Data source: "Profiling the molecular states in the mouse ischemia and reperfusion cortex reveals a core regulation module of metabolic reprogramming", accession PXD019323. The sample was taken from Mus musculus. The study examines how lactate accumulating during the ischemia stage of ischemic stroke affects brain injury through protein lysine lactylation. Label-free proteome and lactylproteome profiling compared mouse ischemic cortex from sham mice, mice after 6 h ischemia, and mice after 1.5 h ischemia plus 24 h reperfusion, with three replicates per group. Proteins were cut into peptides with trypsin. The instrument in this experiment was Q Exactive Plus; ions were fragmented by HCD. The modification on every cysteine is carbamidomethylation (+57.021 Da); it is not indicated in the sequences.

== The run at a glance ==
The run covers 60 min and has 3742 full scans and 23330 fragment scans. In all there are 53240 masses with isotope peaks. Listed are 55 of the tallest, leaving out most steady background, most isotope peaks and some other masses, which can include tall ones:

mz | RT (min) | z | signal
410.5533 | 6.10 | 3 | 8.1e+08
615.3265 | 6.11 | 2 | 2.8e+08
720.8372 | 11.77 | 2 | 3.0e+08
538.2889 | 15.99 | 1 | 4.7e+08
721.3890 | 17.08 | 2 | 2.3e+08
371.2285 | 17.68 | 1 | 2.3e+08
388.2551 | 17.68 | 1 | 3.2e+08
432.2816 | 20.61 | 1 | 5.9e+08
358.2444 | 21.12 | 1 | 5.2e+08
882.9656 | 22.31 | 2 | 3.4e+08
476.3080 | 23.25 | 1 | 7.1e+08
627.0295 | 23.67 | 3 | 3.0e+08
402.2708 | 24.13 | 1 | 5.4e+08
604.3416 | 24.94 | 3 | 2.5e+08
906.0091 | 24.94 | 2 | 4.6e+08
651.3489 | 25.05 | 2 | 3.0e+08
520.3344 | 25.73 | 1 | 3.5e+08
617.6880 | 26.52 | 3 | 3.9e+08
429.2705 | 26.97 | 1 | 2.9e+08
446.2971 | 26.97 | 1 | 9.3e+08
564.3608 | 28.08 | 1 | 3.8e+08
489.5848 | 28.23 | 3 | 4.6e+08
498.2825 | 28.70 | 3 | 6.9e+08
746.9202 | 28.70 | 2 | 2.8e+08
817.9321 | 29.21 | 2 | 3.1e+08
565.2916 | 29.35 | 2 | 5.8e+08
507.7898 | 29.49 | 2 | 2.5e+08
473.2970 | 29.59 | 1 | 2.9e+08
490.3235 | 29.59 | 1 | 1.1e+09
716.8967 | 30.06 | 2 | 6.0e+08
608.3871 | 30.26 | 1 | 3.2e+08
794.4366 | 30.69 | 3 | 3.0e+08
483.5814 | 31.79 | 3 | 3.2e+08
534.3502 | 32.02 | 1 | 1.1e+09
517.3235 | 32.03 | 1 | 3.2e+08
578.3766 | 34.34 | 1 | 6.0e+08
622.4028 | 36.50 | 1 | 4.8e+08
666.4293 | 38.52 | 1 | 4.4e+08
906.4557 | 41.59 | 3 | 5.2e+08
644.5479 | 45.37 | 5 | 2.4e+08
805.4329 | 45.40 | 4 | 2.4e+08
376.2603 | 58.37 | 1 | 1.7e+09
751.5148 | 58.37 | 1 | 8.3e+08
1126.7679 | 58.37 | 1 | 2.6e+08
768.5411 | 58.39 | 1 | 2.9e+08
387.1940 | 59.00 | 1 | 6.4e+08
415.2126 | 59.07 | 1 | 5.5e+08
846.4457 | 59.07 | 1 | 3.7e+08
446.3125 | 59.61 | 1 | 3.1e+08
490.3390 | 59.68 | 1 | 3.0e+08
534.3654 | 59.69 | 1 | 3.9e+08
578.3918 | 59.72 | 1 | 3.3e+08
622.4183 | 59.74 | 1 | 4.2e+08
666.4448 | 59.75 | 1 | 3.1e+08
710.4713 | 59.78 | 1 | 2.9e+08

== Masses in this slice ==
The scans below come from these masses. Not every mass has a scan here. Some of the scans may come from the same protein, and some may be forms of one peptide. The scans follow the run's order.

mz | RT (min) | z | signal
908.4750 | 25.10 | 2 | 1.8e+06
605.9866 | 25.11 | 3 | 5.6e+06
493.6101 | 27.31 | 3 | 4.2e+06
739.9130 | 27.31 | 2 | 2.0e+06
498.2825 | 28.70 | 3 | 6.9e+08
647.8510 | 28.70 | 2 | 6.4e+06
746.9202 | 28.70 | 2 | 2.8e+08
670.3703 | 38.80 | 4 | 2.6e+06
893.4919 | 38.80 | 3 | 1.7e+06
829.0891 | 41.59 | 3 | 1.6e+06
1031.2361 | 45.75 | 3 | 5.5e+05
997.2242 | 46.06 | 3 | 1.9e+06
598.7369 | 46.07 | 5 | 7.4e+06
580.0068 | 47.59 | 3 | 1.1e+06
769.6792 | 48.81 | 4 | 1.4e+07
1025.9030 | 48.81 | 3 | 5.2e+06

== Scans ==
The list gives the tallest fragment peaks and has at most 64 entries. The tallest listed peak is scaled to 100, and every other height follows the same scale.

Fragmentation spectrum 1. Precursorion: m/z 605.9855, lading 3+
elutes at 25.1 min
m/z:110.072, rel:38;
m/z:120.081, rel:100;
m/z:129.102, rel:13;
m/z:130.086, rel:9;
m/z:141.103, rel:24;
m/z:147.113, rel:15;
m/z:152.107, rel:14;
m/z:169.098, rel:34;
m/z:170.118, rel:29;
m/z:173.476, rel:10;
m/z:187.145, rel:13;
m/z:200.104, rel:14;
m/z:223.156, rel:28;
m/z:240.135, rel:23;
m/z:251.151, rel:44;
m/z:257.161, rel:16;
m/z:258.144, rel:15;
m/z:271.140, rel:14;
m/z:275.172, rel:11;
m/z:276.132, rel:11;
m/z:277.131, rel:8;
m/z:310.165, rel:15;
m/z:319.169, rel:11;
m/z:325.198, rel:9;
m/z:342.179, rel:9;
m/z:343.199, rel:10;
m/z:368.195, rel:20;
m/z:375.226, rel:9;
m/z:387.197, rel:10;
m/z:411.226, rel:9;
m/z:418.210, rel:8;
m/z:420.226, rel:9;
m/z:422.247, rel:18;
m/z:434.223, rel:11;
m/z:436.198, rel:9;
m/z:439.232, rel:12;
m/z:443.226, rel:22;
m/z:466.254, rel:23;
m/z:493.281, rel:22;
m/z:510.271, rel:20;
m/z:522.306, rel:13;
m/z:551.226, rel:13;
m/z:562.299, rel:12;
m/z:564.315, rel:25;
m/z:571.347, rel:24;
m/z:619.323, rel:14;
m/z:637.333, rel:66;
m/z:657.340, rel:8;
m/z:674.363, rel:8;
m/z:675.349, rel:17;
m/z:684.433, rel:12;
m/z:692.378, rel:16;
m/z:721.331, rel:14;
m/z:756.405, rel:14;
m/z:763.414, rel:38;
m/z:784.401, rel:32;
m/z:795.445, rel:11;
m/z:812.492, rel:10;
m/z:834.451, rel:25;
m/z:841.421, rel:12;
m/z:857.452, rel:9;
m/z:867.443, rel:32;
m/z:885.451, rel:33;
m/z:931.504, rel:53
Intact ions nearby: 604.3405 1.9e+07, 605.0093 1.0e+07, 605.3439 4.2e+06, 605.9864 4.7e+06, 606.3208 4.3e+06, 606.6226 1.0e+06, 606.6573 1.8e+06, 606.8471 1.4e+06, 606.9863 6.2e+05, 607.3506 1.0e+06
Plausible peptides:
- HLGK(hib)DFTPAAQAAFQK: 90%
From: Beta-globin (Hbb-bs, A8DUK4) (or a close relative)
Assignments:
m/z:110.072, rel:38, id:immonium H;
m/z:120.081, rel:100, id:immonium F;
m/z:129.102, rel:13, id:y1-H2O;
m/z:130.086, rel:9, id:y1-NH3;
m/z:141.103, rel:24, id:internal-PA-CO;
m/z:147.113, rel:15, id:y1;
m/z:152.107, rel:14, id:?;
m/z:169.098, rel:34, id:internal-PA;
m/z:170.118, rel:29, id:?;
m/z:173.476, rel:10, id:?;
m/z:187.145, rel:13, id:?;
m/z:200.104, rel:14, id:internal-AQ;
m/z:223.156, rel:28, id:a2;
m/z:240.135, rel:23, id:internal-PAA;
m/z:251.151, rel:44, id:b2;
m/z:257.161, rel:16, id:y2-H2O;
m/z:258.144, rel:15, id:y2-NH3;
m/z:271.140, rel:14, id:internal-AAQ;
m/z:275.172, rel:11, id:y2;
m/z:276.132, rel:11, id:?;
m/z:277.131, rel:8, id:?;
m/z:310.165, rel:15, id:b5-H2O++;
m/z:319.169, rel:11, id:b5++;
m/z:325.198, rel:9, id:?;
m/z:342.179, rel:9, id:internal-AAQA;
m/z:343.199, rel:10, id:?;
m/z:368.195, rel:20, id:internal-PAAQ;
m/z:375.226, rel:9, id:?;
m/z:387.197, rel:10, id:?;
m/z:411.226, rel:9, id:?;
m/z:418.210, rel:8, id:internal-QAAF;
m/z:420.226, rel:9, id:?;
m/z:422.247, rel:18, id:y3;
m/z:434.223, rel:11, id:b7-H2O++;
m/z:436.198, rel:9, id:?;
m/z:439.232, rel:12, id:internal-PAAQA;
m/z:443.226, rel:22, id:b7++;
m/z:466.254, rel:23, id:y9++;
m/z:493.281, rel:22, id:y4;
m/z:510.271, rel:20, id:internal-PAAQAA;
m/z:522.306, rel:13, id:b4;
m/z:551.226, rel:13, id:?;
m/z:562.299, rel:12, id:?;
m/z:564.315, rel:25, id:y5;
m/z:571.347, rel:24, id:?;
m/z:619.323, rel:14, id:b5-H2O;
m/z:637.333, rel:66, id:b5;
m/z:657.340, rel:8, id:?;
m/z:674.363, rel:8, id:?;
m/z:675.349, rel:17, id:y6-NH3;
m/z:684.433, rel:12, id:?;
m/z:692.378, rel:16, id:y6;
m/z:721.331, rel:14, id:?;
m/z:756.405, rel:14, id:a6;
m/z:763.414, rel:38, id:y7;
m/z:784.401, rel:32, id:b6;
m/z:795.445, rel:11, id:?;
m/z:812.492, rel:10, id:?;
m/z:834.451, rel:25, id:y8;
m/z:841.421, rel:12, id:?;
m/z:857.452, rel:9, id:a7;
m/z:867.443, rel:32, id:b7-H2O;
m/z:885.451, rel:33, id:b7;
m/z:931.504, rel:53, id:y9

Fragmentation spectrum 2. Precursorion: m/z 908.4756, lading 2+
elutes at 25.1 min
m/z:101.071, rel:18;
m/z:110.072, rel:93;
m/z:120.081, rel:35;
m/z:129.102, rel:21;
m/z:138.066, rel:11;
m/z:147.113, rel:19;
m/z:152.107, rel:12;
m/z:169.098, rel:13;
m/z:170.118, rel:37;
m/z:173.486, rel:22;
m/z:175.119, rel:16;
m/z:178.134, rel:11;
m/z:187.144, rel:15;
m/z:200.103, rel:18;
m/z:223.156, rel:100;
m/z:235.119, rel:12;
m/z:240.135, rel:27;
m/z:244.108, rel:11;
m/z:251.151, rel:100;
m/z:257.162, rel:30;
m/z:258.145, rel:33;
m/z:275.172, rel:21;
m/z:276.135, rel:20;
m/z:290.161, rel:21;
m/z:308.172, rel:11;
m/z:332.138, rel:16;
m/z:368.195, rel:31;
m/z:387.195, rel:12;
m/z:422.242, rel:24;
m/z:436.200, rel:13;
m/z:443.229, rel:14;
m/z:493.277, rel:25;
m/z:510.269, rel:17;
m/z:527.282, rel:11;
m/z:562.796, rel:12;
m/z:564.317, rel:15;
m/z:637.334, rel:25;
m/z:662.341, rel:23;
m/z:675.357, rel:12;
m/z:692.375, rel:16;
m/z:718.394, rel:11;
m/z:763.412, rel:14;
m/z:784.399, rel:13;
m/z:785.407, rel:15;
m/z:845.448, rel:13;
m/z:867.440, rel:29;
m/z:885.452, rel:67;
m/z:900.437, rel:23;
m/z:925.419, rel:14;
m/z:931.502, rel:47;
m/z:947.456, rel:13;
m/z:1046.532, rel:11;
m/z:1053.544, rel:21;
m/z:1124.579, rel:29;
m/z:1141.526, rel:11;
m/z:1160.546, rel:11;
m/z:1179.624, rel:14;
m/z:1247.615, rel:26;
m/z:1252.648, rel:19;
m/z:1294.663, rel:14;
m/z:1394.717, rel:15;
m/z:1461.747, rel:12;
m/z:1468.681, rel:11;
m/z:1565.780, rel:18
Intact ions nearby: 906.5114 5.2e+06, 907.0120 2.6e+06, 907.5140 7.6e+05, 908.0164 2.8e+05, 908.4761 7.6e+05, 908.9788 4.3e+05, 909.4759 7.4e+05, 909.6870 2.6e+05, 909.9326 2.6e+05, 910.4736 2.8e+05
The same neutral mass as scan 1, at another charge and at about the same time. Shared peaks include scan 1's y1, y2, y3, y4, y5, y6, y7 and y9.
Plausible peptides:
- HLGK(hib)DFTPAAQAAFQK: 90%
From: Beta-globin (Hbb-bs, A8DUK4) (or a close relative)
Assignments:
m/z:101.071, rel:18, id:immonium Q;
m/z:110.072, rel:93, id:immonium H;
m/z:120.081, rel:35, id:immonium F;
m/z:129.102, rel:21, id:y1-H2O;
m/z:138.066, rel:11, id:?;
m/z:147.113, rel:19, id:y1;
m/z:152.107, rel:12, id:?;
m/z:169.098, rel:13, id:internal-PA;
m/z:170.118, rel:37, id:?;
m/z:173.486, rel:22, id:?;
m/z:175.119, rel:16, id:?;
m/z:178.134, rel:11, id:?;
m/z:187.144, rel:15, id:?;
m/z:200.103, rel:18, id:internal-AQ;
m/z:223.156, rel:100, id:a2;
m/z:235.119, rel:12, id:?;
m/z:240.135, rel:27, id:internal-PAA;
m/z:244.108, rel:11, id:?;
m/z:251.151, rel:100, id:b2;
m/z:257.162, rel:30, id:y2-H2O;
m/z:258.145, rel:33, id:y2-NH3;
m/z:275.172, rel:21, id:y2;
m/z:276.135, rel:20, id:internal-FQ;
m/z:290.161, rel:21, id:b3-H2O;
m/z:308.172, rel:11, id:b3;
m/z:332.138, rel:16, id:?;
m/z:368.195, rel:31, id:internal-PAAQ;
m/z:387.195, rel:12, id:?;
m/z:422.242, rel:24, id:y3;
m/z:436.200, rel:13, id:?;
m/z:443.229, rel:14, id:?;
m/z:493.277, rel:25, id:y4;
m/z:510.269, rel:17, id:internal-PAAQAA;
m/z:527.282, rel:11, id:b9++;
m/z:562.796, rel:12, id:b10++;
m/z:564.317, rel:15, id:y5;
m/z:637.334, rel:25, id:b5;
m/z:662.341, rel:23, id:b12++;
m/z:675.357, rel:12, id:y6-NH3;
m/z:692.375, rel:16, id:y6;
m/z:718.394, rel:11, id:?;
m/z:763.412, rel:14, id:y7;
m/z:784.399, rel:13, id:b6;
m/z:785.407, rel:15, id:?;
m/z:845.448, rel:13, id:?;
m/z:867.440, rel:29, id:b7-H2O;
m/z:885.452, rel:67, id:b7;
m/z:900.437, rel:23, id:?;
m/z:925.419, rel:14, id:?;
m/z:931.502, rel:47, id:y9;
m/z:947.456, rel:13, id:?;
m/z:1046.532, rel:11, id:?;
m/z:1053.544, rel:21, id:b9;
m/z:1124.579, rel:29, id:b10;
m/z:1141.526, rel:11, id:?;
m/z:1160.546, rel:11, id:?;
m/z:1179.624, rel:14, id:y11;
m/z:1247.615, rel:26, id:?;
m/z:1252.648, rel:19, id:b11;
m/z:1294.663, rel:14, id:y12;
m/z:1394.717, rel:15, id:b13;
m/z:1461.747, rel:12, id:?;
m/z:1468.681, rel:11, id:?;
m/z:1565.780, rel:18, id:y14

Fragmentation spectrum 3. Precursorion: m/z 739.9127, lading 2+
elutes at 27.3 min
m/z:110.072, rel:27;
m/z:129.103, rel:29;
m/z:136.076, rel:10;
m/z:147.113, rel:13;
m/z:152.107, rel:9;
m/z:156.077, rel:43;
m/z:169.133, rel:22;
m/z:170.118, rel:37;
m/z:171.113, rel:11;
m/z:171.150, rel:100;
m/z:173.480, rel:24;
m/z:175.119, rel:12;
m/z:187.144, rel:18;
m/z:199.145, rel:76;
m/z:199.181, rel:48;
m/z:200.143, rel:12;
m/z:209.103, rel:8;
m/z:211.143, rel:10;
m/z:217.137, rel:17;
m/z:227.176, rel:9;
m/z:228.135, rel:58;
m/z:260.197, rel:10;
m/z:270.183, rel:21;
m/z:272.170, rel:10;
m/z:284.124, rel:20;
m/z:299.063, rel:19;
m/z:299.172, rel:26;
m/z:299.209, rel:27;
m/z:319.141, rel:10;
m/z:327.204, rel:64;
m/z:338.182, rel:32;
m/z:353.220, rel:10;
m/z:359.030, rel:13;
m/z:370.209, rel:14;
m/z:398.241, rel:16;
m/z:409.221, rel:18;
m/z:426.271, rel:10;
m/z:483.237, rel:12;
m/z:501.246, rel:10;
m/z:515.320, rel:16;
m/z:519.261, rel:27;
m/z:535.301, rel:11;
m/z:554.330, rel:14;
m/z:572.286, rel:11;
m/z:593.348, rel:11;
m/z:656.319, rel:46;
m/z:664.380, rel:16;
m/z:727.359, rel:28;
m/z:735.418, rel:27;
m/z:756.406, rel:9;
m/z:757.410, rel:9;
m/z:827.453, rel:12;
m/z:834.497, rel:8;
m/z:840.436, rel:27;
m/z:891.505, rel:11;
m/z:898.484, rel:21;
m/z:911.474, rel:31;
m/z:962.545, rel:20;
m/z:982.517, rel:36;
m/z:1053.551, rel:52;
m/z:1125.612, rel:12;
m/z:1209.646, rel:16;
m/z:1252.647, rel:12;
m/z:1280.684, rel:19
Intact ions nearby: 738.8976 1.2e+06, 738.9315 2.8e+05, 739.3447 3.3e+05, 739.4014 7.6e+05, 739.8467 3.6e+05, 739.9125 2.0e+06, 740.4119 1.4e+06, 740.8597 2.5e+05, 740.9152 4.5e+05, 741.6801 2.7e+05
Plausible peptides:
- VVAGVAAALAHK(lac)YH: 90%
From: Beta-globin (Hbb-bs, A8DUK4)
Assignments:
m/z:110.072, rel:27, id:immonium H;
m/z:129.103, rel:29, id:?;
m/z:136.076, rel:10, id:immonium Y;
m/z:147.113, rel:13, id:?;
m/z:152.107, rel:9, id:?;
m/z:156.077, rel:43, id:y1;
m/z:169.133, rel:22, id:?;
m/z:170.118, rel:37, id:?;
m/z:171.113, rel:11, id:internal-VA;
m/z:171.150, rel:100, id:a2;
m/z:173.480, rel:24, id:?;
m/z:175.119, rel:12, id:?;
m/z:187.144, rel:18, id:?;
m/z:199.145, rel:76, id:b2;
m/z:199.181, rel:48, id:?;
m/z:200.143, rel:12, id:?;
m/z:209.103, rel:8, id:internal-AH;
m/z:211.143, rel:10, id:?;
m/z:217.137, rel:17, id:?;
m/z:227.176, rel:9, id:?;
m/z:228.135, rel:58, id:internal-VAG;
m/z:260.197, rel:10, id:?;
m/z:270.183, rel:21, id:b3;
m/z:272.170, rel:10, id:?;
m/z:284.124, rel:20, id:?;
m/z:299.063, rel:19, id:?;
m/z:299.172, rel:26, id:internal-AGVA;
m/z:299.209, rel:27, id:a4;
m/z:319.141, rel:10, id:y2;
m/z:327.204, rel:64, id:b4;
m/z:338.182, rel:32, id:internal-HK(lac);
m/z:353.220, rel:10, id:?;
m/z:359.030, rel:13, id:?;
m/z:370.209, rel:14, id:?;
m/z:398.241, rel:16, id:?;
m/z:409.221, rel:18, id:internal-AHK(lac);
m/z:426.271, rel:10, id:b5;
m/z:483.237, rel:12, id:?;
m/z:501.246, rel:10, id:y3-H2O;
m/z:515.320, rel:16, id:?;
m/z:519.261, rel:27, id:y3;
m/z:535.301, rel:11, id:?;
m/z:554.330, rel:14, id:?;
m/z:572.286, rel:11, id:internal-AHK(lac)Y;
m/z:593.348, rel:11, id:?;
m/z:656.319, rel:46, id:y4;
m/z:664.380, rel:16, id:?;
m/z:727.359, rel:28, id:y5;
m/z:735.418, rel:27, id:?;
m/z:756.406, rel:9, id:?;
m/z:757.410, rel:9, id:?;
m/z:827.453, rel:12, id:?;
m/z:834.497, rel:8, id:?;
m/z:840.436, rel:27, id:y6;
m/z:891.505, rel:11, id:?;
m/z:898.484, rel:21, id:?;
m/z:911.474, rel:31, id:y7;
m/z:962.545, rel:20, id:?;
m/z:982.517, rel:36, id:y8;
m/z:1053.551, rel:52, id:y9;
m/z:1125.612, rel:12, id:?;
m/z:1209.646, rel:16, id:y11;
m/z:1252.647, rel:12, id:?;
m/z:1280.684, rel:19, id:y12

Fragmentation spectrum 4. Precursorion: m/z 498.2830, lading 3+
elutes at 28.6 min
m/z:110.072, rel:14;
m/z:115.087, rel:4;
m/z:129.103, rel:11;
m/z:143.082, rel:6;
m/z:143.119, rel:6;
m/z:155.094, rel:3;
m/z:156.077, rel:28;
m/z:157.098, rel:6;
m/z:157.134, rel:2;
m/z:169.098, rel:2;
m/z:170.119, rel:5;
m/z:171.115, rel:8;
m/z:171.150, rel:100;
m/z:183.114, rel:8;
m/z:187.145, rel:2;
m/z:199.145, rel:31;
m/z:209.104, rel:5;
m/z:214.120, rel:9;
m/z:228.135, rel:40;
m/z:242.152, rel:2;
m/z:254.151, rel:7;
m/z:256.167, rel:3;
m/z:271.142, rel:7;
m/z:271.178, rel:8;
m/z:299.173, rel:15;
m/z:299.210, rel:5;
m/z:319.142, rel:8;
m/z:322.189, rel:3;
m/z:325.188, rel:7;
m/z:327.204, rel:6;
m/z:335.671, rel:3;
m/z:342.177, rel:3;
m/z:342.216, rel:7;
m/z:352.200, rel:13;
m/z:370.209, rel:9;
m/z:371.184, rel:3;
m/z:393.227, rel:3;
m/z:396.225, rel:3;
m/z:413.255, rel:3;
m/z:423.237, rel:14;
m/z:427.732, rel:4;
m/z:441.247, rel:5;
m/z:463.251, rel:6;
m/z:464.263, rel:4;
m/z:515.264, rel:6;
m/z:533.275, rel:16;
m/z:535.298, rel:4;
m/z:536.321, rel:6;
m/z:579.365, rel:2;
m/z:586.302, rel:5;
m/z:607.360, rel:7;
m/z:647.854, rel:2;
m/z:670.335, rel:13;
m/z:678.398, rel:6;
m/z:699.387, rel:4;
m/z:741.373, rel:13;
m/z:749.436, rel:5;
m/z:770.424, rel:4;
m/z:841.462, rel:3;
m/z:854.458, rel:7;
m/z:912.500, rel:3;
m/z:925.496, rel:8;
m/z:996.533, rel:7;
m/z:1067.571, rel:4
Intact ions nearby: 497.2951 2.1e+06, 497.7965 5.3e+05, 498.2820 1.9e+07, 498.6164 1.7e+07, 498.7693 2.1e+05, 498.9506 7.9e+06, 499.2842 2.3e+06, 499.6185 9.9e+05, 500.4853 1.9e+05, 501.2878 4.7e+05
Against scan 3, the neutral mass is about 14.02 Da heavier. Recurring here: scan 3's b2, b4, y1 and y2. Shifted by that mass: scan 3's y3 to 533.275, y4 to 670.335, y5 to 741.373, y6 to 854.458, y7 to 925.496.
Plausible peptides:
- VVAGVAAALAHK(hib)YH: 90%
From: Beta-globin (Hbb-bs, A8DUK4)
Assignments:
m/z:110.072, rel:14, id:immonium H;
m/z:115.087, rel:4, id:internal-AA-CO;
m/z:129.103, rel:11, id:internal-GV-CO;
m/z:143.082, rel:6, id:internal-AA;
m/z:143.119, rel:6, id:internal-VA-CO;
m/z:155.094, rel:3, id:?;
m/z:156.077, rel:28, id:y1;
m/z:157.098, rel:6, id:internal-GV;
m/z:157.134, rel:2, id:?;
m/z:169.098, rel:2, id:?;
m/z:170.119, rel:5, id:?;
m/z:171.115, rel:8, id:internal-VA;
m/z:171.150, rel:100, id:a2;
m/z:183.114, rel:8, id:?;
m/z:187.145, rel:2, id:?;
m/z:199.145, rel:31, id:b2;
m/z:209.104, rel:5, id:internal-AH;
m/z:214.120, rel:9, id:internal-AAA;
m/z:228.135, rel:40, id:internal-VAG;
m/z:242.152, rel:2, id:internal-VAA;
m/z:254.151, rel:7, id:?;
m/z:256.167, rel:3, id:internal-AAL;
m/z:271.142, rel:7, id:?;
m/z:271.178, rel:8, id:?;
m/z:299.173, rel:15, id:internal-AGVA;
m/z:299.210, rel:5, id:a4;
m/z:319.142, rel:8, id:y2;
m/z:322.189, rel:3, id:internal-LAH;
m/z:325.188, rel:7, id:?;
m/z:327.204, rel:6, id:b4;
m/z:335.671, rel:3, id:y4++;
m/z:342.177, rel:3, id:?;
m/z:342.216, rel:7, id:?;
m/z:352.200, rel:13, id:internal-HK(hib);
m/z:370.209, rel:9, id:?;
m/z:371.184, rel:3, id:?;
m/z:393.227, rel:3, id:internal-ALAH;
m/z:396.225, rel:3, id:?;
m/z:413.255, rel:3, id:?;
m/z:423.237, rel:14, id:internal-AHK(hib);
m/z:427.732, rel:4, id:y6++;
m/z:441.247, rel:5, id:?;
m/z:463.251, rel:6, id:y7++;
m/z:464.263, rel:4, id:?;
m/z:515.264, rel:6, id:y3-H2O;
m/z:533.275, rel:16, id:y3;
m/z:535.298, rel:4, id:?;
m/z:536.321, rel:6, id:internal-LAHK(hib);
m/z:579.365, rel:2, id:?;
m/z:586.302, rel:5, id:internal-AHK(hib)Y;
m/z:607.360, rel:7, id:?;
m/z:647.854, rel:2, id:y12++;
m/z:670.335, rel:13, id:y4;
m/z:678.398, rel:6, id:?;
m/z:699.387, rel:4, id:?;
m/z:741.373, rel:13, id:y5;
m/z:749.436, rel:5, id:?;
m/z:770.424, rel:4, id:?;
m/z:841.462, rel:3, id:?;
m/z:854.458, rel:7, id:y6;
m/z:912.500, rel:3, id:?;
m/z:925.496, rel:8, id:y7;
m/z:996.533, rel:7, id:y8;
m/z:1067.571, rel:4, id:y9

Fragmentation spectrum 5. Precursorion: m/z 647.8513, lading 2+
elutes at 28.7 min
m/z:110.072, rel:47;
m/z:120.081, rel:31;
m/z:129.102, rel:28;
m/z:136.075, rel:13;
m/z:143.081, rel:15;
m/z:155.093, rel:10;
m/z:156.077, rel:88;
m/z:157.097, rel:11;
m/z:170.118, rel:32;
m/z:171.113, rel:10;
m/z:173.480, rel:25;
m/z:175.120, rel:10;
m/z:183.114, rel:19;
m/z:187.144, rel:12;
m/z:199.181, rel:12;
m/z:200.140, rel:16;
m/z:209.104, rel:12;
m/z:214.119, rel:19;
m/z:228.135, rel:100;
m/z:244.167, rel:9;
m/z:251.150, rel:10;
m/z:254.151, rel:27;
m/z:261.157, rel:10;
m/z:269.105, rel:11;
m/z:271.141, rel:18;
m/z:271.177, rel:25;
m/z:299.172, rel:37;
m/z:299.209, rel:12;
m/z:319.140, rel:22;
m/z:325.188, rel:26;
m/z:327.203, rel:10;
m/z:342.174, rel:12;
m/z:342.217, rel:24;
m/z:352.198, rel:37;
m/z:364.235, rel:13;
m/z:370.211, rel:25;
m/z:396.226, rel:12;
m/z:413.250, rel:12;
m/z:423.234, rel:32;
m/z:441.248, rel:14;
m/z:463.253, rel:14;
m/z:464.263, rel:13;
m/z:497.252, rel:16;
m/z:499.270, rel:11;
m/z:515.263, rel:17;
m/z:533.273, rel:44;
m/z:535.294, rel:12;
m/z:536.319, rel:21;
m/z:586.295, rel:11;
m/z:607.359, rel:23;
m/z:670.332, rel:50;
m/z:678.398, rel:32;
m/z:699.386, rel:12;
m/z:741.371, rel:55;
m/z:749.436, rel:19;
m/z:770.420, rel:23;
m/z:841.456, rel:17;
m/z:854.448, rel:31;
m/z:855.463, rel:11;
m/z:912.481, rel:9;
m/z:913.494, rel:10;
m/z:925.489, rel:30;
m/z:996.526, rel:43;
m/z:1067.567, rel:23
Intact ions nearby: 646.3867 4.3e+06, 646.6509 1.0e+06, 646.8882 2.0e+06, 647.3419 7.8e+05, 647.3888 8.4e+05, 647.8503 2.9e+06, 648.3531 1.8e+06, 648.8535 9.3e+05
Relative to scan 4, this peptide measures about 198.14 Da lighter. The two peak together, so the shorter may have broken off the longer in the ion source. Recurring here: scan 4's y3, y4, y5, y6, y7, y7++, y8 and y9.
Plausible peptides:
- AGVAAALAHK(hib)YH: 90%
From: Beta-globin (Hbb-bs, A8DUK4)
Assignments:
m/z:110.072, rel:47, id:immonium H;
m/z:120.081, rel:31, id:?;
m/z:129.102, rel:28, id:internal-GV-CO;
m/z:136.075, rel:13, id:immonium Y;
m/z:143.081, rel:15, id:internal-AA;
m/z:155.093, rel:10, id:?;
m/z:156.077, rel:88, id:y1;
m/z:157.097, rel:11, id:internal-GV;
m/z:170.118, rel:32, id:?;
m/z:171.113, rel:10, id:internal-VA;
m/z:173.480, rel:25, id:?;
m/z:175.120, rel:10, id:?;
m/z:183.114, rel:19, id:?;
m/z:187.144, rel:12, id:?;
m/z:199.181, rel:12, id:?;
m/z:200.140, rel:16, id:a3;
m/z:209.104, rel:12, id:internal-AH;
m/z:214.119, rel:19, id:internal-AAA;
m/z:228.135, rel:100, id:b3;
m/z:244.167, rel:9, id:?;
m/z:251.150, rel:10, id:?;
m/z:254.151, rel:27, id:?;
m/z:261.157, rel:10, id:?;
m/z:269.105, rel:11, id:?;
m/z:271.141, rel:18, id:?;
m/z:271.177, rel:25, id:a4;
m/z:299.172, rel:37, id:b4;
m/z:299.209, rel:12, id:?;
m/z:319.140, rel:22, id:y2;
m/z:325.188, rel:26, id:?;
m/z:327.203, rel:10, id:internal-AAAL;
m/z:342.174, rel:12, id:?;
m/z:342.217, rel:24, id:a5;
m/z:352.198, rel:37, id:b5-H2O;
m/z:364.235, rel:13, id:?;
m/z:370.211, rel:25, id:b5;
m/z:396.226, rel:12, id:?;
m/z:413.250, rel:12, id:a6;
m/z:423.234, rel:32, id:b6-H2O;
m/z:441.248, rel:14, id:b6;
m/z:463.253, rel:14, id:y7++;
m/z:464.263, rel:13, id:?;
m/z:497.252, rel:16, id:?;
m/z:499.270, rel:11, id:?;
m/z:515.263, rel:17, id:y3-H2O;
m/z:533.273, rel:44, id:y3;
m/z:535.294, rel:12, id:?;
m/z:536.319, rel:21, id:b7-H2O;
m/z:586.295, rel:11, id:?;
m/z:607.359, rel:23, id:b8-H2O;
m/z:670.332, rel:50, id:y4;
m/z:678.398, rel:32, id:?;
m/z:699.386, rel:12, id:?;
m/z:741.371, rel:55, id:y5;
m/z:749.436, rel:19, id:?;
m/z:770.420, rel:23, id:?;
m/z:841.456, rel:17, id:?;
m/z:854.448, rel:31, id:y6;
m/z:855.463, rel:11, id:?;
m/z:912.481, rel:9, id:?;
m/z:913.494, rel:10, id:?;
m/z:925.489, rel:30, id:y7;
m/z:996.526, rel:43, id:y8;
m/z:1067.567, rel:23, id:y9

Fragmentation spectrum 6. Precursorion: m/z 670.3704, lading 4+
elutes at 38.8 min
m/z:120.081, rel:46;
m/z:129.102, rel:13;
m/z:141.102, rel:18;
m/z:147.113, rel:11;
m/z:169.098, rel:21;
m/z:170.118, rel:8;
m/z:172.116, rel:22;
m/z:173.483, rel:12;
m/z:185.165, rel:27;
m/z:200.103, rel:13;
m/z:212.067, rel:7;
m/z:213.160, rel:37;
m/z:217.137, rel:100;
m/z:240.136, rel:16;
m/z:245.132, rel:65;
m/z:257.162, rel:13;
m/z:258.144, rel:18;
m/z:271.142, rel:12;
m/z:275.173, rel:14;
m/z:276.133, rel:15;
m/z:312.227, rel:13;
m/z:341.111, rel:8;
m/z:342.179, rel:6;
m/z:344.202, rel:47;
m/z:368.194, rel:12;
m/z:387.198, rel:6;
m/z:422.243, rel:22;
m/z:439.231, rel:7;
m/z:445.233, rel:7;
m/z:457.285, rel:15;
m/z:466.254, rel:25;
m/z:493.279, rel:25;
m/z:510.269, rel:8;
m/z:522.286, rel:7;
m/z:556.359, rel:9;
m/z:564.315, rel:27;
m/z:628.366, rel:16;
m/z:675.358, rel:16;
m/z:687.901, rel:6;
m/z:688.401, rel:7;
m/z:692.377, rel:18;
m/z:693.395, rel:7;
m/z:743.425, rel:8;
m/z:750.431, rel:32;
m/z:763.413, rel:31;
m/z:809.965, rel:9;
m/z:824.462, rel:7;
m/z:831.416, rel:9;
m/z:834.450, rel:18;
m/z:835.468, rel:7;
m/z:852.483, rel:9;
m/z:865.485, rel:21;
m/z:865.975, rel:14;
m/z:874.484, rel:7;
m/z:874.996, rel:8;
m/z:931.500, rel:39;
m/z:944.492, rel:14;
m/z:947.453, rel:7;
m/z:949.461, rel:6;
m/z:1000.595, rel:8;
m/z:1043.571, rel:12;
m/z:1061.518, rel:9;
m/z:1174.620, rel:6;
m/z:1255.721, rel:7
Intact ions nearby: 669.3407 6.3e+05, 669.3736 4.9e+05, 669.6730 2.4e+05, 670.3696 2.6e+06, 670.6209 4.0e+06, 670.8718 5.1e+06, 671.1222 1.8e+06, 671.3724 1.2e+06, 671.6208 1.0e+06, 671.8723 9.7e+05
Compared with scan 2, this peptide measures about 862.52 Da heavier. Shared peaks include that scan's y1, y2, y3, y4, y5, y6, y7 and y9.
Plausible peptides:
- MIVIVLGHHLGK(hib)DFTPAAQAAFQK: 90%
From: Beta-globin (Hbb-bs, A8DUK4)
Assignments:
m/z:120.081, rel:46, id:immonium F;
m/z:129.102, rel:13, id:y1-H2O;
m/z:141.102, rel:18, id:internal-PA-CO;
m/z:147.113, rel:11, id:y1;
m/z:169.098, rel:21, id:internal-PA;
m/z:170.118, rel:8, id:?;
m/z:172.116, rel:22, id:?;
m/z:173.483, rel:12, id:?;
m/z:185.165, rel:27, id:internal-IV-CO;
m/z:200.103, rel:13, id:internal-AQ;
m/z:212.067, rel:7, id:?;
m/z:213.160, rel:37, id:internal-IV;
m/z:217.137, rel:100, id:a2;
m/z:240.136, rel:16, id:internal-PAA;
m/z:245.132, rel:65, id:b2;
m/z:257.162, rel:13, id:y2-H2O;
m/z:258.144, rel:18, id:y2-NH3;
m/z:271.142, rel:12, id:internal-AAQ;
m/z:275.173, rel:14, id:y2;
m/z:276.133, rel:15, id:internal-FQ;
m/z:312.227, rel:13, id:internal-VIV;
m/z:341.111, rel:8, id:?;
m/z:342.179, rel:6, id:internal-AAQA;
m/z:344.202, rel:47, id:b3;
m/z:368.194, rel:12, id:internal-PAAQ;
m/z:387.198, rel:6, id:?;
m/z:422.243, rel:22, id:y3;
m/z:439.231, rel:7, id:internal-PAAQA;
m/z:445.233, rel:7, id:internal-LGHH;
m/z:457.285, rel:15, id:b4;
m/z:466.254, rel:25, id:y9++;
m/z:493.279, rel:25, id:y4;
m/z:510.269, rel:8, id:internal-PAAQAA;
m/z:522.286, rel:7, id:?;
m/z:556.359, rel:9, id:b5;
m/z:564.315, rel:27, id:y5;
m/z:628.366, rel:16, id:?;
m/z:675.358, rel:16, id:y6-NH3;
m/z:687.901, rel:6, id:?;
m/z:688.401, rel:7, id:?;
m/z:692.377, rel:18, id:y6;
m/z:693.395, rel:7, id:?;
m/z:743.425, rel:8, id:?;
m/z:750.431, rel:32, id:b13++;
m/z:763.413, rel:31, id:y7;
m/z:809.965, rel:9, id:?;
m/z:824.462, rel:7, id:?;
m/z:831.416, rel:9, id:?;
m/z:834.450, rel:18, id:y8;
m/z:835.468, rel:7, id:?;
m/z:852.483, rel:9, id:?;
m/z:865.485, rel:21, id:b15-H2O++;
m/z:865.975, rel:14, id:b15-NH3++;
m/z:874.484, rel:7, id:b15++;
m/z:874.996, rel:8, id:?;
m/z:931.500, rel:39, id:y9;
m/z:944.492, rel:14, id:?;
m/z:947.453, rel:7, id:?;
m/z:949.461, rel:6, id:?;
m/z:1000.595, rel:8, id:b9;
m/z:1043.571, rel:12, id:?;
m/z:1061.518, rel:9, id:?;
m/z:1174.620, rel:6, id:?;
m/z:1255.721, rel:7, id:?

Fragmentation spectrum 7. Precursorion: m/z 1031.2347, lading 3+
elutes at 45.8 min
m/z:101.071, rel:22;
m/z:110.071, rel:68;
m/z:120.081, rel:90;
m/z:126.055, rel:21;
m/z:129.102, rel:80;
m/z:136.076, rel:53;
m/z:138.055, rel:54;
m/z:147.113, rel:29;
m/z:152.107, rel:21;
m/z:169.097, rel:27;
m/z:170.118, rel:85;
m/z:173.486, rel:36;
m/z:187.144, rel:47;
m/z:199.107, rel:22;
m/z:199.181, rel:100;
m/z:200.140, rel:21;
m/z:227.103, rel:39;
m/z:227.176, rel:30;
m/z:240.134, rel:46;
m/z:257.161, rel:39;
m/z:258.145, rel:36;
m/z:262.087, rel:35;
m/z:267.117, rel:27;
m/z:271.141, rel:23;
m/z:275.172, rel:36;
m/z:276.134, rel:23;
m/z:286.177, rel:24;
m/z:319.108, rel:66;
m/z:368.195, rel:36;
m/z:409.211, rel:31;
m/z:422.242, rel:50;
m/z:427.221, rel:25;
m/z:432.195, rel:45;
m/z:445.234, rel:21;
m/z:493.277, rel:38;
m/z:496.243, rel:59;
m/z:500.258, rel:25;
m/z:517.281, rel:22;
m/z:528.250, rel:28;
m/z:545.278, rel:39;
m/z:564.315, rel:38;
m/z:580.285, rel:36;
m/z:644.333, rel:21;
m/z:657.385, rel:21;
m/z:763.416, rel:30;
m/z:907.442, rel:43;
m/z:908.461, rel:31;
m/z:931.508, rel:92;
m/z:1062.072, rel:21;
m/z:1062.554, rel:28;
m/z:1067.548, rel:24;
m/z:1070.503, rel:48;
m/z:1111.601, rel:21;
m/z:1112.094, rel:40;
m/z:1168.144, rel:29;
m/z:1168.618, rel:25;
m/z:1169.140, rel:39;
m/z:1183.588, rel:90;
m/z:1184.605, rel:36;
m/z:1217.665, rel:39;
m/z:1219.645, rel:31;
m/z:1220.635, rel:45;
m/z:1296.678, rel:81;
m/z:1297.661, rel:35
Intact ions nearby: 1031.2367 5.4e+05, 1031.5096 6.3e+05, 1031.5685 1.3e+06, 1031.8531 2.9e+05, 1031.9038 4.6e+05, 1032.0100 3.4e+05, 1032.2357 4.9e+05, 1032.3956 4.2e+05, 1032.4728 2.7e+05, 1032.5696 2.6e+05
Plausible peptides:
- LLGNM(ox)IVIVLGHHLGK(hib)DFTPAAQAAFQK: 35%
From: Beta-globin (Hbb-bs, A8DUK4), if the peptide is right
Assignments:
m/z:101.071, rel:22, id:immonium Q;
m/z:110.071, rel:68, id:immonium H;
m/z:120.081, rel:90, id:immonium F;
m/z:126.055, rel:21, id:?;
m/z:129.102, rel:80, id:y1-H2O;
m/z:136.076, rel:53, id:?;
m/z:138.055, rel:54, id:?;
m/z:147.113, rel:29, id:y1;
m/z:152.107, rel:21, id:?;
m/z:169.097, rel:27, id:?;
m/z:170.118, rel:85, id:?;
m/z:173.486, rel:36, id:?;
m/z:187.144, rel:47, id:?;
m/z:199.107, rel:22, id:?;
m/z:199.181, rel:100, id:a2;
m/z:200.140, rel:21, id:?;
m/z:227.103, rel:39, id:?;
m/z:227.176, rel:30, id:b2;
m/z:240.134, rel:46, id:internal-PAA;
m/z:257.161, rel:39, id:y2-H2O;
m/z:258.145, rel:36, id:y2-NH3;
m/z:262.087, rel:35, id:?;
m/z:267.117, rel:27, id:?;
m/z:271.141, rel:23, id:internal-AAQ;
m/z:275.172, rel:36, id:y2;
m/z:276.134, rel:23, id:?;
m/z:286.177, rel:24, id:?;
m/z:319.108, rel:66, id:internal-GNM(ox);
m/z:368.195, rel:36, id:internal-PAAQ;
m/z:409.211, rel:31, id:y8-NH3++;
m/z:422.242, rel:50, id:y3;
m/z:427.221, rel:25, id:?;
m/z:432.195, rel:45, id:internal-LGNM(ox);
m/z:445.234, rel:21, id:internal-LGHH;
m/z:493.277, rel:38, id:y4;
m/z:496.243, rel:59, id:?;
m/z:500.258, rel:25, id:?;
m/z:517.281, rel:22, id:a5;
m/z:528.250, rel:28, id:b5-NH3;
m/z:545.278, rel:39, id:b5;
m/z:564.315, rel:38, id:y5;
m/z:580.285, rel:36, id:?;
m/z:644.333, rel:21, id:?;
m/z:657.385, rel:21, id:?;
m/z:763.416, rel:30, id:y7;
m/z:907.442, rel:43, id:?;
m/z:908.461, rel:31, id:y16++;
m/z:931.508, rel:92, id:y9;
m/z:1062.072, rel:21, id:y19++;
m/z:1062.554, rel:28, id:?;
m/z:1067.548, rel:24, id:?;
m/z:1070.503, rel:48, id:?;
m/z:1111.601, rel:21, id:y20++;
m/z:1112.094, rel:40, id:y20++ 13C;
m/z:1168.144, rel:29, id:y21++;
m/z:1168.618, rel:25, id:?;
m/z:1169.140, rel:39, id:?;
m/z:1183.588, rel:90, id:?;
m/z:1184.605, rel:36, id:?;
m/z:1217.665, rel:39, id:y22++;
m/z:1219.645, rel:31, id:?;
m/z:1220.635, rel:45, id:?;
m/z:1296.678, rel:81, id:?;
m/z:1297.661, rel:35, id:?

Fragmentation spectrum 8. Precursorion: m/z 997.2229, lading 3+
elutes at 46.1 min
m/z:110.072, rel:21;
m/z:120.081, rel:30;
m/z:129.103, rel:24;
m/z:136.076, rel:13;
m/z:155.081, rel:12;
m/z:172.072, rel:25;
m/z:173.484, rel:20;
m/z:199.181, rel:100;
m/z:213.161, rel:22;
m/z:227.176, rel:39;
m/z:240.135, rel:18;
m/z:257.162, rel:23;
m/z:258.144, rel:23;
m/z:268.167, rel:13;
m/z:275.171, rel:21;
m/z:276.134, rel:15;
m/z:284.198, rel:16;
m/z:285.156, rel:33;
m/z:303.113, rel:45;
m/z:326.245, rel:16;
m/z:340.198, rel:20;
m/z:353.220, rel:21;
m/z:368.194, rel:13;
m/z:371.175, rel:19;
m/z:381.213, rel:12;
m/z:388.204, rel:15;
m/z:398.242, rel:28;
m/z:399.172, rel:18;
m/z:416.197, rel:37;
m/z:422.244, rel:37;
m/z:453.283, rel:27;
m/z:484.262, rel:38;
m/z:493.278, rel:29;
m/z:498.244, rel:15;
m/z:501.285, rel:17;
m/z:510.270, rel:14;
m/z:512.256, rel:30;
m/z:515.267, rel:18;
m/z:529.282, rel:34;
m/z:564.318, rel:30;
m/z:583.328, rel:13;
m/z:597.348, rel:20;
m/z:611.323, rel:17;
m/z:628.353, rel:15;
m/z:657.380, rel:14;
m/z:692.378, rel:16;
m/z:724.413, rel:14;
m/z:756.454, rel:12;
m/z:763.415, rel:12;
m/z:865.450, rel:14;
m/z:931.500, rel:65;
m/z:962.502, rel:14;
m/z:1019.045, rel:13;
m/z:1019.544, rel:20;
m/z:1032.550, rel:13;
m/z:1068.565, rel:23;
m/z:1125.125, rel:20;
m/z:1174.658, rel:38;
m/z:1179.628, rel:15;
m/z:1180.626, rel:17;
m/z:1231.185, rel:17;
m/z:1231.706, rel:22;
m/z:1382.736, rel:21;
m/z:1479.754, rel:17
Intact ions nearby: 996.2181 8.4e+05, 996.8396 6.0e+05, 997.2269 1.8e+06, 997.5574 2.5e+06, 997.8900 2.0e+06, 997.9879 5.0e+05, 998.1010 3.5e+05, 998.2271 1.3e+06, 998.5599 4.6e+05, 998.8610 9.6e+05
Against scan 6, this peptide measures about 311.19 Da heavier. Recurring here: scan 6's y2, y3, y4, y5, y6, y7 and y9.
Plausible peptides:
- LLGNMIVIVLGHHLGKDFTPAAQAAFQK: 99%
From: Beta-globin (Hbb-bs, A8DUK4)
Assignments:
m/z:110.072, rel:21, id:immonium H;
m/z:120.081, rel:30, id:immonium F;
m/z:129.103, rel:24, id:y1-H2O;
m/z:136.076, rel:13, id:?;
m/z:155.081, rel:12, id:?;
m/z:172.072, rel:25, id:internal-GN;
m/z:173.484, rel:20, id:?;
m/z:199.181, rel:100, id:a2;
m/z:213.161, rel:22, id:internal-IV;
m/z:227.176, rel:39, id:b2;
m/z:240.135, rel:18, id:internal-PAA;
m/z:257.162, rel:23, id:y2-H2O;
m/z:258.144, rel:23, id:y2-NH3;
m/z:268.167, rel:13, id:?;
m/z:275.171, rel:21, id:y2;
m/z:276.134, rel:15, id:internal-FQ;
m/z:284.198, rel:16, id:b3;
m/z:285.156, rel:33, id:internal-LGN;
m/z:303.113, rel:45, id:internal-GNM;
m/z:326.245, rel:16, id:internal-IVI;
m/z:340.198, rel:20, id:?;
m/z:353.220, rel:21, id:?;
m/z:368.194, rel:13, id:internal-PAAQ;
m/z:371.175, rel:19, id:?;
m/z:381.213, rel:12, id:b4-NH3;
m/z:388.204, rel:15, id:?;
m/z:398.242, rel:28, id:b4;
m/z:399.172, rel:18, id:?;
m/z:416.197, rel:37, id:internal-LGNM;
m/z:422.244, rel:37, id:y3;
m/z:453.283, rel:27, id:?;
m/z:484.262, rel:38, id:?;
m/z:493.278, rel:29, id:y4;
m/z:498.244, rel:15, id:?;
m/z:501.285, rel:17, id:a5;
m/z:510.270, rel:14, id:internal-PAAQAA;
m/z:512.256, rel:30, id:b5-NH3;
m/z:515.267, rel:18, id:?;
m/z:529.282, rel:34, id:b5;
m/z:564.318, rel:30, id:y5;
m/z:583.328, rel:13, id:?;
m/z:597.348, rel:20, id:?;
m/z:611.323, rel:17, id:?;
m/z:628.353, rel:15, id:?;
m/z:657.380, rel:14, id:?;
m/z:692.378, rel:16, id:y6;
m/z:724.413, rel:14, id:b7-NH3;
m/z:756.454, rel:12, id:?;
m/z:763.415, rel:12, id:y7;
m/z:865.450, rel:14, id:y16++;
m/z:931.500, rel:65, id:y9;
m/z:962.502, rel:14, id:y18++;
m/z:1019.045, rel:13, id:y19++;
m/z:1019.544, rel:20, id:y19++ 13C;
m/z:1032.550, rel:13, id:y10;
m/z:1068.565, rel:23, id:y20++;
m/z:1125.125, rel:20, id:y21++;
m/z:1174.658, rel:38, id:y22++;
m/z:1179.628, rel:15, id:y11;
m/z:1180.626, rel:17, id:y11 13C;
m/z:1231.185, rel:17, id:y23++;
m/z:1231.706, rel:22, id:?;
m/z:1382.736, rel:21, id:?;
m/z:1479.754, rel:17, id:y14

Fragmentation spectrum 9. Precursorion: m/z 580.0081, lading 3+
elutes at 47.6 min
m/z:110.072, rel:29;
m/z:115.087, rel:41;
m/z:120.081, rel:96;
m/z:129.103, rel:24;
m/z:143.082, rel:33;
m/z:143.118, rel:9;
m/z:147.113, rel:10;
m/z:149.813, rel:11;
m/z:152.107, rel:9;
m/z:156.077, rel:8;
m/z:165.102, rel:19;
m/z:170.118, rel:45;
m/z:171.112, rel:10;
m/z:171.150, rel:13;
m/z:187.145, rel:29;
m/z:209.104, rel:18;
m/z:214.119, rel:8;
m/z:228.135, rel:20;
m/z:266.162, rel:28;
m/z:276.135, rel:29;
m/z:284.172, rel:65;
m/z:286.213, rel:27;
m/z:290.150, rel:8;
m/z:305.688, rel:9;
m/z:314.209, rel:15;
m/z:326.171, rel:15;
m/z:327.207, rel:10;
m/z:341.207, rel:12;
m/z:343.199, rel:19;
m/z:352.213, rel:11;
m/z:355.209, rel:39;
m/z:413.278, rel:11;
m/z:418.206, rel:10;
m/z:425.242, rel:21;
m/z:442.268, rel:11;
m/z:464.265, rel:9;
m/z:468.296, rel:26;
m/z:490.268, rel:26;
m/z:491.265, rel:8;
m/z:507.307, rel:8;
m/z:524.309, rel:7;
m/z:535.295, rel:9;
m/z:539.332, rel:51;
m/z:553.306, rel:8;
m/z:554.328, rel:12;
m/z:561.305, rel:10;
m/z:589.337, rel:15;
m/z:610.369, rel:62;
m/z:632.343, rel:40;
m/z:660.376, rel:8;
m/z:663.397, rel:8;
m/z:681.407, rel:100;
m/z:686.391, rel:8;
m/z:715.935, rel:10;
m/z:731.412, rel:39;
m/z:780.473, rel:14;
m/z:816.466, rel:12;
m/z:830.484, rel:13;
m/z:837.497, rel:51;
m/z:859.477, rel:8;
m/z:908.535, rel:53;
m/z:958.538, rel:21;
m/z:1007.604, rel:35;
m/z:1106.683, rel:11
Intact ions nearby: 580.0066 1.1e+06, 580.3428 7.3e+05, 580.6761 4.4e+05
Plausible peptides:
- AAFQK(hib)VVAGVAAALAHK: 90%
From: Beta-globin (Hbb-bs, A8DUK4)
Assignments:
m/z:110.072, rel:29, id:immonium H;
m/z:115.087, rel:41, id:a2;
m/z:120.081, rel:96, id:immonium F;
m/z:129.103, rel:24, id:y1-H2O;
m/z:143.082, rel:33, id:b2;
m/z:143.118, rel:9, id:internal-VA-CO;
m/z:147.113, rel:10, id:y1;
m/z:149.813, rel:11, id:?;
m/z:152.107, rel:9, id:?;
m/z:156.077, rel:8, id:?;
m/z:165.102, rel:19, id:?;
m/z:170.118, rel:45, id:?;
m/z:171.112, rel:10, id:internal-VA;
m/z:171.150, rel:13, id:?;
m/z:187.145, rel:29, id:?;
m/z:209.104, rel:18, id:internal-AH;
m/z:214.119, rel:8, id:internal-AAA;
m/z:228.135, rel:20, id:internal-VAG;
m/z:266.162, rel:28, id:y2-H2O;
m/z:276.135, rel:29, id:internal-FQ;
m/z:284.172, rel:65, id:y2;
m/z:286.213, rel:27, id:internal-K(hib)V-CO;
m/z:290.150, rel:8, id:b3;
m/z:305.688, rel:9, id:y6++;
m/z:314.209, rel:15, id:internal-K(hib)V;
m/z:326.171, rel:15, id:?;
m/z:327.207, rel:10, id:?;
m/z:341.207, rel:12, id:y7++;
m/z:343.199, rel:19, id:internal-QK(hib);
m/z:352.213, rel:11, id:?;
m/z:355.209, rel:39, id:y3;
m/z:413.278, rel:11, id:internal-K(hib)VV;
m/z:418.206, rel:10, id:b4;
m/z:425.242, rel:21, id:?;
m/z:442.268, rel:11, id:internal-QK(hib)V;
m/z:464.265, rel:9, id:?;
m/z:468.296, rel:26, id:y4;
m/z:490.268, rel:26, id:internal-FQK(hib);
m/z:491.265, rel:8, id:?;
m/z:507.307, rel:8, id:?;
m/z:524.309, rel:7, id:?;
m/z:535.295, rel:9, id:?;
m/z:539.332, rel:51, id:y5;
m/z:553.306, rel:8, id:?;
m/z:554.328, rel:12, id:?;
m/z:561.305, rel:10, id:internal-AFQK(hib);
m/z:589.337, rel:15, id:internal-FQK(hib)V;
m/z:610.369, rel:62, id:y6;
m/z:632.343, rel:40, id:b5;
m/z:660.376, rel:8, id:?;
m/z:663.397, rel:8, id:?;
m/z:681.407, rel:100, id:y7;
m/z:686.391, rel:8, id:?;
m/z:715.935, rel:10, id:?;
m/z:731.412, rel:39, id:b6;
m/z:780.473, rel:14, id:y8;
m/z:816.466, rel:12, id:?;
m/z:830.484, rel:13, id:b7;
m/z:837.497, rel:51, id:y9;
m/z:859.477, rel:8, id:?;
m/z:908.535, rel:53, id:y10;
m/z:958.538, rel:21, id:b9;
m/z:1007.604, rel:35, id:y11;
m/z:1106.683, rel:11, id:?

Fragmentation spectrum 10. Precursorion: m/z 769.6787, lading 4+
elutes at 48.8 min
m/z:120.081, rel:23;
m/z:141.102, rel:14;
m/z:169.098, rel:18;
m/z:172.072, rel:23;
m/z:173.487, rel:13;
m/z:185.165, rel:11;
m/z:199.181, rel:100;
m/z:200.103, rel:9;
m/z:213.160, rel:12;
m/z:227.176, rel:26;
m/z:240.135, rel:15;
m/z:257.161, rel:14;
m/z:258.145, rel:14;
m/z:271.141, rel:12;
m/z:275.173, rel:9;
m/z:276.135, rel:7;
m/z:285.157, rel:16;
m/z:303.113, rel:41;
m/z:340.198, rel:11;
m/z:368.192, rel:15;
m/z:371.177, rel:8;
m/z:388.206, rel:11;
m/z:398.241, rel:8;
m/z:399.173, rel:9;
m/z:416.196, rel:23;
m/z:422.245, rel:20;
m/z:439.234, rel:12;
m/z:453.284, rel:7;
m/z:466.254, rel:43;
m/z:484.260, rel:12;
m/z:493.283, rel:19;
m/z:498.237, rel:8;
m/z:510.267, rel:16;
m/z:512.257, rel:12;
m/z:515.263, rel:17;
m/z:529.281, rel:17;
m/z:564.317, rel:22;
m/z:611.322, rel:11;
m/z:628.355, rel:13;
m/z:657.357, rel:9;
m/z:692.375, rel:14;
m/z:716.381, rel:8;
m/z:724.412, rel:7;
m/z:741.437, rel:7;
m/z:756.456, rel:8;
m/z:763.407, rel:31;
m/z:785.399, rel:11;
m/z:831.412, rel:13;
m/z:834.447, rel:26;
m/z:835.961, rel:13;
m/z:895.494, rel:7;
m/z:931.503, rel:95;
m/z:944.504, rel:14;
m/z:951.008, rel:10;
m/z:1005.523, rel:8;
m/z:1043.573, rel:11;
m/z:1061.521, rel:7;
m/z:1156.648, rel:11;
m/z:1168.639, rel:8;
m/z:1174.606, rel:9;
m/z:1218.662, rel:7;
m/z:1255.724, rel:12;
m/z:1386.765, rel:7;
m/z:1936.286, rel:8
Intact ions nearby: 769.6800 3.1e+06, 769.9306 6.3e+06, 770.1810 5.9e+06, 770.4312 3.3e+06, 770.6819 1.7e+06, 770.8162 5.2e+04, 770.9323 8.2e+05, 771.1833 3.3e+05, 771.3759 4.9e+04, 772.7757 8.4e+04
Plausible peptides:
- LLGNMIVIVLGHHLGK(hib)DFTPAAQAAFQK: 30%
From: Beta-globin (Hbb-bs, A8DUK4), if the peptide is right
Assignments:
m/z:120.081, rel:23, id:immonium F;
m/z:141.102, rel:14, id:internal-PA-CO;
m/z:169.098, rel:18, id:internal-PA;
m/z:172.072, rel:23, id:internal-GN;
m/z:173.487, rel:13, id:?;
m/z:185.165, rel:11, id:internal-IV-CO;
m/z:199.181, rel:100, id:a2;
m/z:200.103, rel:9, id:internal-AQ;
m/z:213.160, rel:12, id:internal-IV;
m/z:227.176, rel:26, id:b2;
m/z:240.135, rel:15, id:internal-PAA;
m/z:257.161, rel:14, id:y2-H2O;
m/z:258.145, rel:14, id:y2-NH3;
m/z:271.141, rel:12, id:internal-AAQ;
m/z:275.173, rel:9, id:y2;
m/z:276.135, rel:7, id:internal-FQ;
m/z:285.157, rel:16, id:internal-LGN;
m/z:303.113, rel:41, id:internal-GNM;
m/z:340.198, rel:11, id:?;
m/z:368.192, rel:15, id:internal-PAAQ;
m/z:371.177, rel:8, id:?;
m/z:388.206, rel:11, id:?;
m/z:398.241, rel:8, id:b4;
m/z:399.173, rel:9, id:?;
m/z:416.196, rel:23, id:internal-LGNM;
m/z:422.245, rel:20, id:y3;
m/z:439.234, rel:12, id:internal-PAAQA;
m/z:453.284, rel:7, id:?;
m/z:466.254, rel:43, id:y9++;
m/z:484.260, rel:12, id:?;
m/z:493.283, rel:19, id:y4;
m/z:498.237, rel:8, id:?;
m/z:510.267, rel:16, id:internal-PAAQAA;
m/z:512.257, rel:12, id:b5-NH3;
m/z:515.263, rel:17, id:?;
m/z:529.281, rel:17, id:b5;
m/z:564.317, rel:22, id:y5;
m/z:611.322, rel:11, id:?;
m/z:628.355, rel:13, id:?;
m/z:657.357, rel:9, id:?;
m/z:692.375, rel:14, id:y6;
m/z:716.381, rel:8, id:?;
m/z:724.412, rel:7, id:b7-NH3;
m/z:741.437, rel:7, id:b7;
m/z:756.456, rel:8, id:?;
m/z:763.407, rel:31, id:y7;
m/z:785.399, rel:11, id:?;
m/z:831.412, rel:13, id:?;
m/z:834.447, rel:26, id:y8;
m/z:835.961, rel:13, id:?;
m/z:895.494, rel:7, id:?;
m/z:931.503, rel:95, id:y9;
m/z:944.504, rel:14, id:?;
m/z:951.008, rel:10, id:?;
m/z:1005.523, rel:8, id:y18++;
m/z:1043.573, rel:11, id:?;
m/z:1061.521, rel:7, id:?;
m/z:1156.648, rel:11, id:?;
m/z:1168.639, rel:8, id:?;
m/z:1174.606, rel:9, id:?;
m/z:1218.662, rel:7, id:?;
m/z:1255.724, rel:12, id:?;
m/z:1386.765, rel:7, id:?;
m/z:1936.286, rel:8, id:?

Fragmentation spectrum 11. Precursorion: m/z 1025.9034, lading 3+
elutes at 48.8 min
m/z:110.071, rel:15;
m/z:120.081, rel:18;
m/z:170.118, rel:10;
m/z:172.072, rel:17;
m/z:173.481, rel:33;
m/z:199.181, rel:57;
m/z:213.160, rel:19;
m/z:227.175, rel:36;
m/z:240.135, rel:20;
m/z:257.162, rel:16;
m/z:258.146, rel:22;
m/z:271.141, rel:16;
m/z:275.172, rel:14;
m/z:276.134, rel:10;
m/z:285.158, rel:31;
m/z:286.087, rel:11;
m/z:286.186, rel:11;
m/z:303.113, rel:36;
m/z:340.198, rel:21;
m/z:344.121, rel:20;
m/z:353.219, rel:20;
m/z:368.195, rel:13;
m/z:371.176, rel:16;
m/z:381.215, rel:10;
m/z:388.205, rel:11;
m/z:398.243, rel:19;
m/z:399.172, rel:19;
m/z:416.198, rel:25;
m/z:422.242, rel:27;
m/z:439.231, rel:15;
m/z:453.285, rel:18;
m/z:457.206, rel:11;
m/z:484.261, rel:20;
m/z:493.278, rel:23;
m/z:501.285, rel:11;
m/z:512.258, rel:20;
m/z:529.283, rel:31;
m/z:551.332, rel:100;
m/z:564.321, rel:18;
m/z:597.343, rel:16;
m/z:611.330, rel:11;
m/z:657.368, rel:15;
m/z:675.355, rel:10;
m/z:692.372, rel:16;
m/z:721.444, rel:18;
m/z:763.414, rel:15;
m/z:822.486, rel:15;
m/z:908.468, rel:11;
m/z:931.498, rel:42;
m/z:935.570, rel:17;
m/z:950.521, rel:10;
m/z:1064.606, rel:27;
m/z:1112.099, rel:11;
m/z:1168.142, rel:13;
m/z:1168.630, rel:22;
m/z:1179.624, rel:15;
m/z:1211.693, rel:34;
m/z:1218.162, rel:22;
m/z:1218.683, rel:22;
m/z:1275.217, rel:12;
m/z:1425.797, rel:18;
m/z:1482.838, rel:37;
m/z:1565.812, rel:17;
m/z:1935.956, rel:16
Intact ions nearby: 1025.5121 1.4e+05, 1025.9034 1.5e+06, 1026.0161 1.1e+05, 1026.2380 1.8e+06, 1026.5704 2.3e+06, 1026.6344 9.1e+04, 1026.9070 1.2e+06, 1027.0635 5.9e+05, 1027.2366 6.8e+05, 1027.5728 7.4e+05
Relative to scan 8, this peptide measures about 86.04 Da heavier. The peaks in common include scan 8's y2, y3, y4, y5, y6, y7, y9 and y11. Moved by the same mass, divided by the ion's charge: that scan's y14 to 1565.812, y16++ to 908.468, y21++ to 1168.142.
Plausible peptides:
- LLGNMIVIVLGHHLGK(hib)DFTPAAQAAFQK: 80%
From: Beta-globin (Hbb-bs, A8DUK4), if the peptide is right
Assignments:
m/z:110.071, rel:15, id:immonium H;
m/z:120.081, rel:18, id:immonium F;
m/z:170.118, rel:10, id:?;
m/z:172.072, rel:17, id:?;
m/z:173.481, rel:33, id:?;
m/z:199.181, rel:57, id:a2;
m/z:213.160, rel:19, id:?;
m/z:227.175, rel:36, id:b2;
m/z:240.135, rel:20, id:internal-PAA;
m/z:257.162, rel:16, id:y2-H2O;
m/z:258.146, rel:22, id:y2-NH3;
m/z:271.141, rel:16, id:internal-AAQ;
m/z:275.172, rel:14, id:y2;
m/z:276.134, rel:10, id:?;
m/z:285.158, rel:31, id:internal-LGN;
m/z:286.087, rel:11, id:?;
m/z:286.186, rel:11, id:?;
m/z:303.113, rel:36, id:internal-GNM;
m/z:340.198, rel:21, id:?;
m/z:344.121, rel:20, id:?;
m/z:353.219, rel:20, id:?;
m/z:368.195, rel:13, id:internal-PAAQ;
m/z:371.176, rel:16, id:?;
m/z:381.215, rel:10, id:b4-NH3;
m/z:388.205, rel:11, id:?;
m/z:398.243, rel:19, id:b4;
m/z:399.172, rel:19, id:?;
m/z:416.198, rel:25, id:internal-LGNM;
m/z:422.242, rel:27, id:y3;
m/z:439.231, rel:15, id:internal-PAAQA;
m/z:453.285, rel:18, id:?;
m/z:457.206, rel:11, id:?;
m/z:484.261, rel:20, id:?;
m/z:493.278, rel:23, id:y4;
m/z:501.285, rel:11, id:a5;
m/z:512.258, rel:20, id:b5-NH3;
m/z:529.283, rel:31, id:b5;
m/z:551.332, rel:100, id:?;
m/z:564.321, rel:18, id:y5;
m/z:597.343, rel:16, id:?;
m/z:611.330, rel:11, id:?;
m/z:657.368, rel:15, id:?;
m/z:675.355, rel:10, id:y6-NH3;
m/z:692.372, rel:16, id:y6;
m/z:721.444, rel:18, id:?;
m/z:763.414, rel:15, id:y7;
m/z:822.486, rel:15, id:?;
m/z:908.468, rel:11, id:y16++;
m/z:931.498, rel:42, id:y9;
m/z:935.570, rel:17, id:b9-H2O;
m/z:950.521, rel:10, id:y26+++;
m/z:1064.606, rel:27, id:b19-NH3++;
m/z:1112.099, rel:11, id:?;
m/z:1168.142, rel:13, id:y21++;
m/z:1168.630, rel:22, id:?;
m/z:1179.624, rel:15, id:y11;
m/z:1211.693, rel:34, id:?;
m/z:1218.162, rel:22, id:?;
m/z:1218.683, rel:22, id:?;
m/z:1275.217, rel:12, id:?;
m/z:1425.797, rel:18, id:?;
m/z:1482.838, rel:37, id:?;
m/z:1565.812, rel:17, id:y14;
m/z:1935.956, rel:16, id:y17-NH3

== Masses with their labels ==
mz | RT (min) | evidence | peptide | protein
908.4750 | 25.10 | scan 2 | HLGK(hib)DFTPAAQAAFQK | Hbb-bs (or a close relative)
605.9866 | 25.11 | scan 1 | HLGK(hib)DFTPAAQAAFQK | Hbb-bs (or a close relative)
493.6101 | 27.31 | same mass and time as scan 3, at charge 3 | VVAGVAAALAHK(lac)YH | Hbb-bs
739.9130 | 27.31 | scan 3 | VVAGVAAALAHK(lac)YH | Hbb-bs
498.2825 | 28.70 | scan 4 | VVAGVAAALAHK(hib)YH | Hbb-bs
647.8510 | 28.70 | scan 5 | AGVAAALAHK(hib)YH | Hbb-bs
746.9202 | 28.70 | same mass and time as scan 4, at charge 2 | VVAGVAAALAHK(hib)YH | Hbb-bs
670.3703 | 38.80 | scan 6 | MIVIVLGHHLGK(hib)DFTPAAQAAFQK | Hbb-bs
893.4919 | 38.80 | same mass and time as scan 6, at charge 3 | MIVIVLGHHLGK(hib)DFTPAAQAAFQK | Hbb-bs
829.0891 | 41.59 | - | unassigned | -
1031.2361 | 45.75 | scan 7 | LLGNM(ox)IVIVLGHHLGK(hib)DFTPAAQAAFQK (only a guess) | Hbb-bs, if the peptide is right
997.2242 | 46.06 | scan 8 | LLGNMIVIVLGHHLGKDFTPAAQAAFQK | Hbb-bs
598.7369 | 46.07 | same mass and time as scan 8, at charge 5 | LLGNMIVIVLGHHLGKDFTPAAQAAFQK | Hbb-bs
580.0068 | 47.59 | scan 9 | AAFQK(hib)VVAGVAAALAHK | Hbb-bs
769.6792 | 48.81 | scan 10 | LLGNMIVIVLGHHLGK(hib)DFTPAAQAAFQK (only a guess) | Hbb-bs, if the peptide is right
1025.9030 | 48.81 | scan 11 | LLGNMIVIVLGHHLGK(hib)DFTPAAQAAFQK (uncertain) | Hbb-bs, if the peptide is right

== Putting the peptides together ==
- Scans 1, 2, 3, 4, 5, 6, 8 and 9: 6 peptides of Beta-globin (Hbb-bs, A8DUK4). These scans cover residues 106-147 of its 147 residues. 1 of the peptides could also come from a close relative. Scans 7, 10 and 11 may belong here too.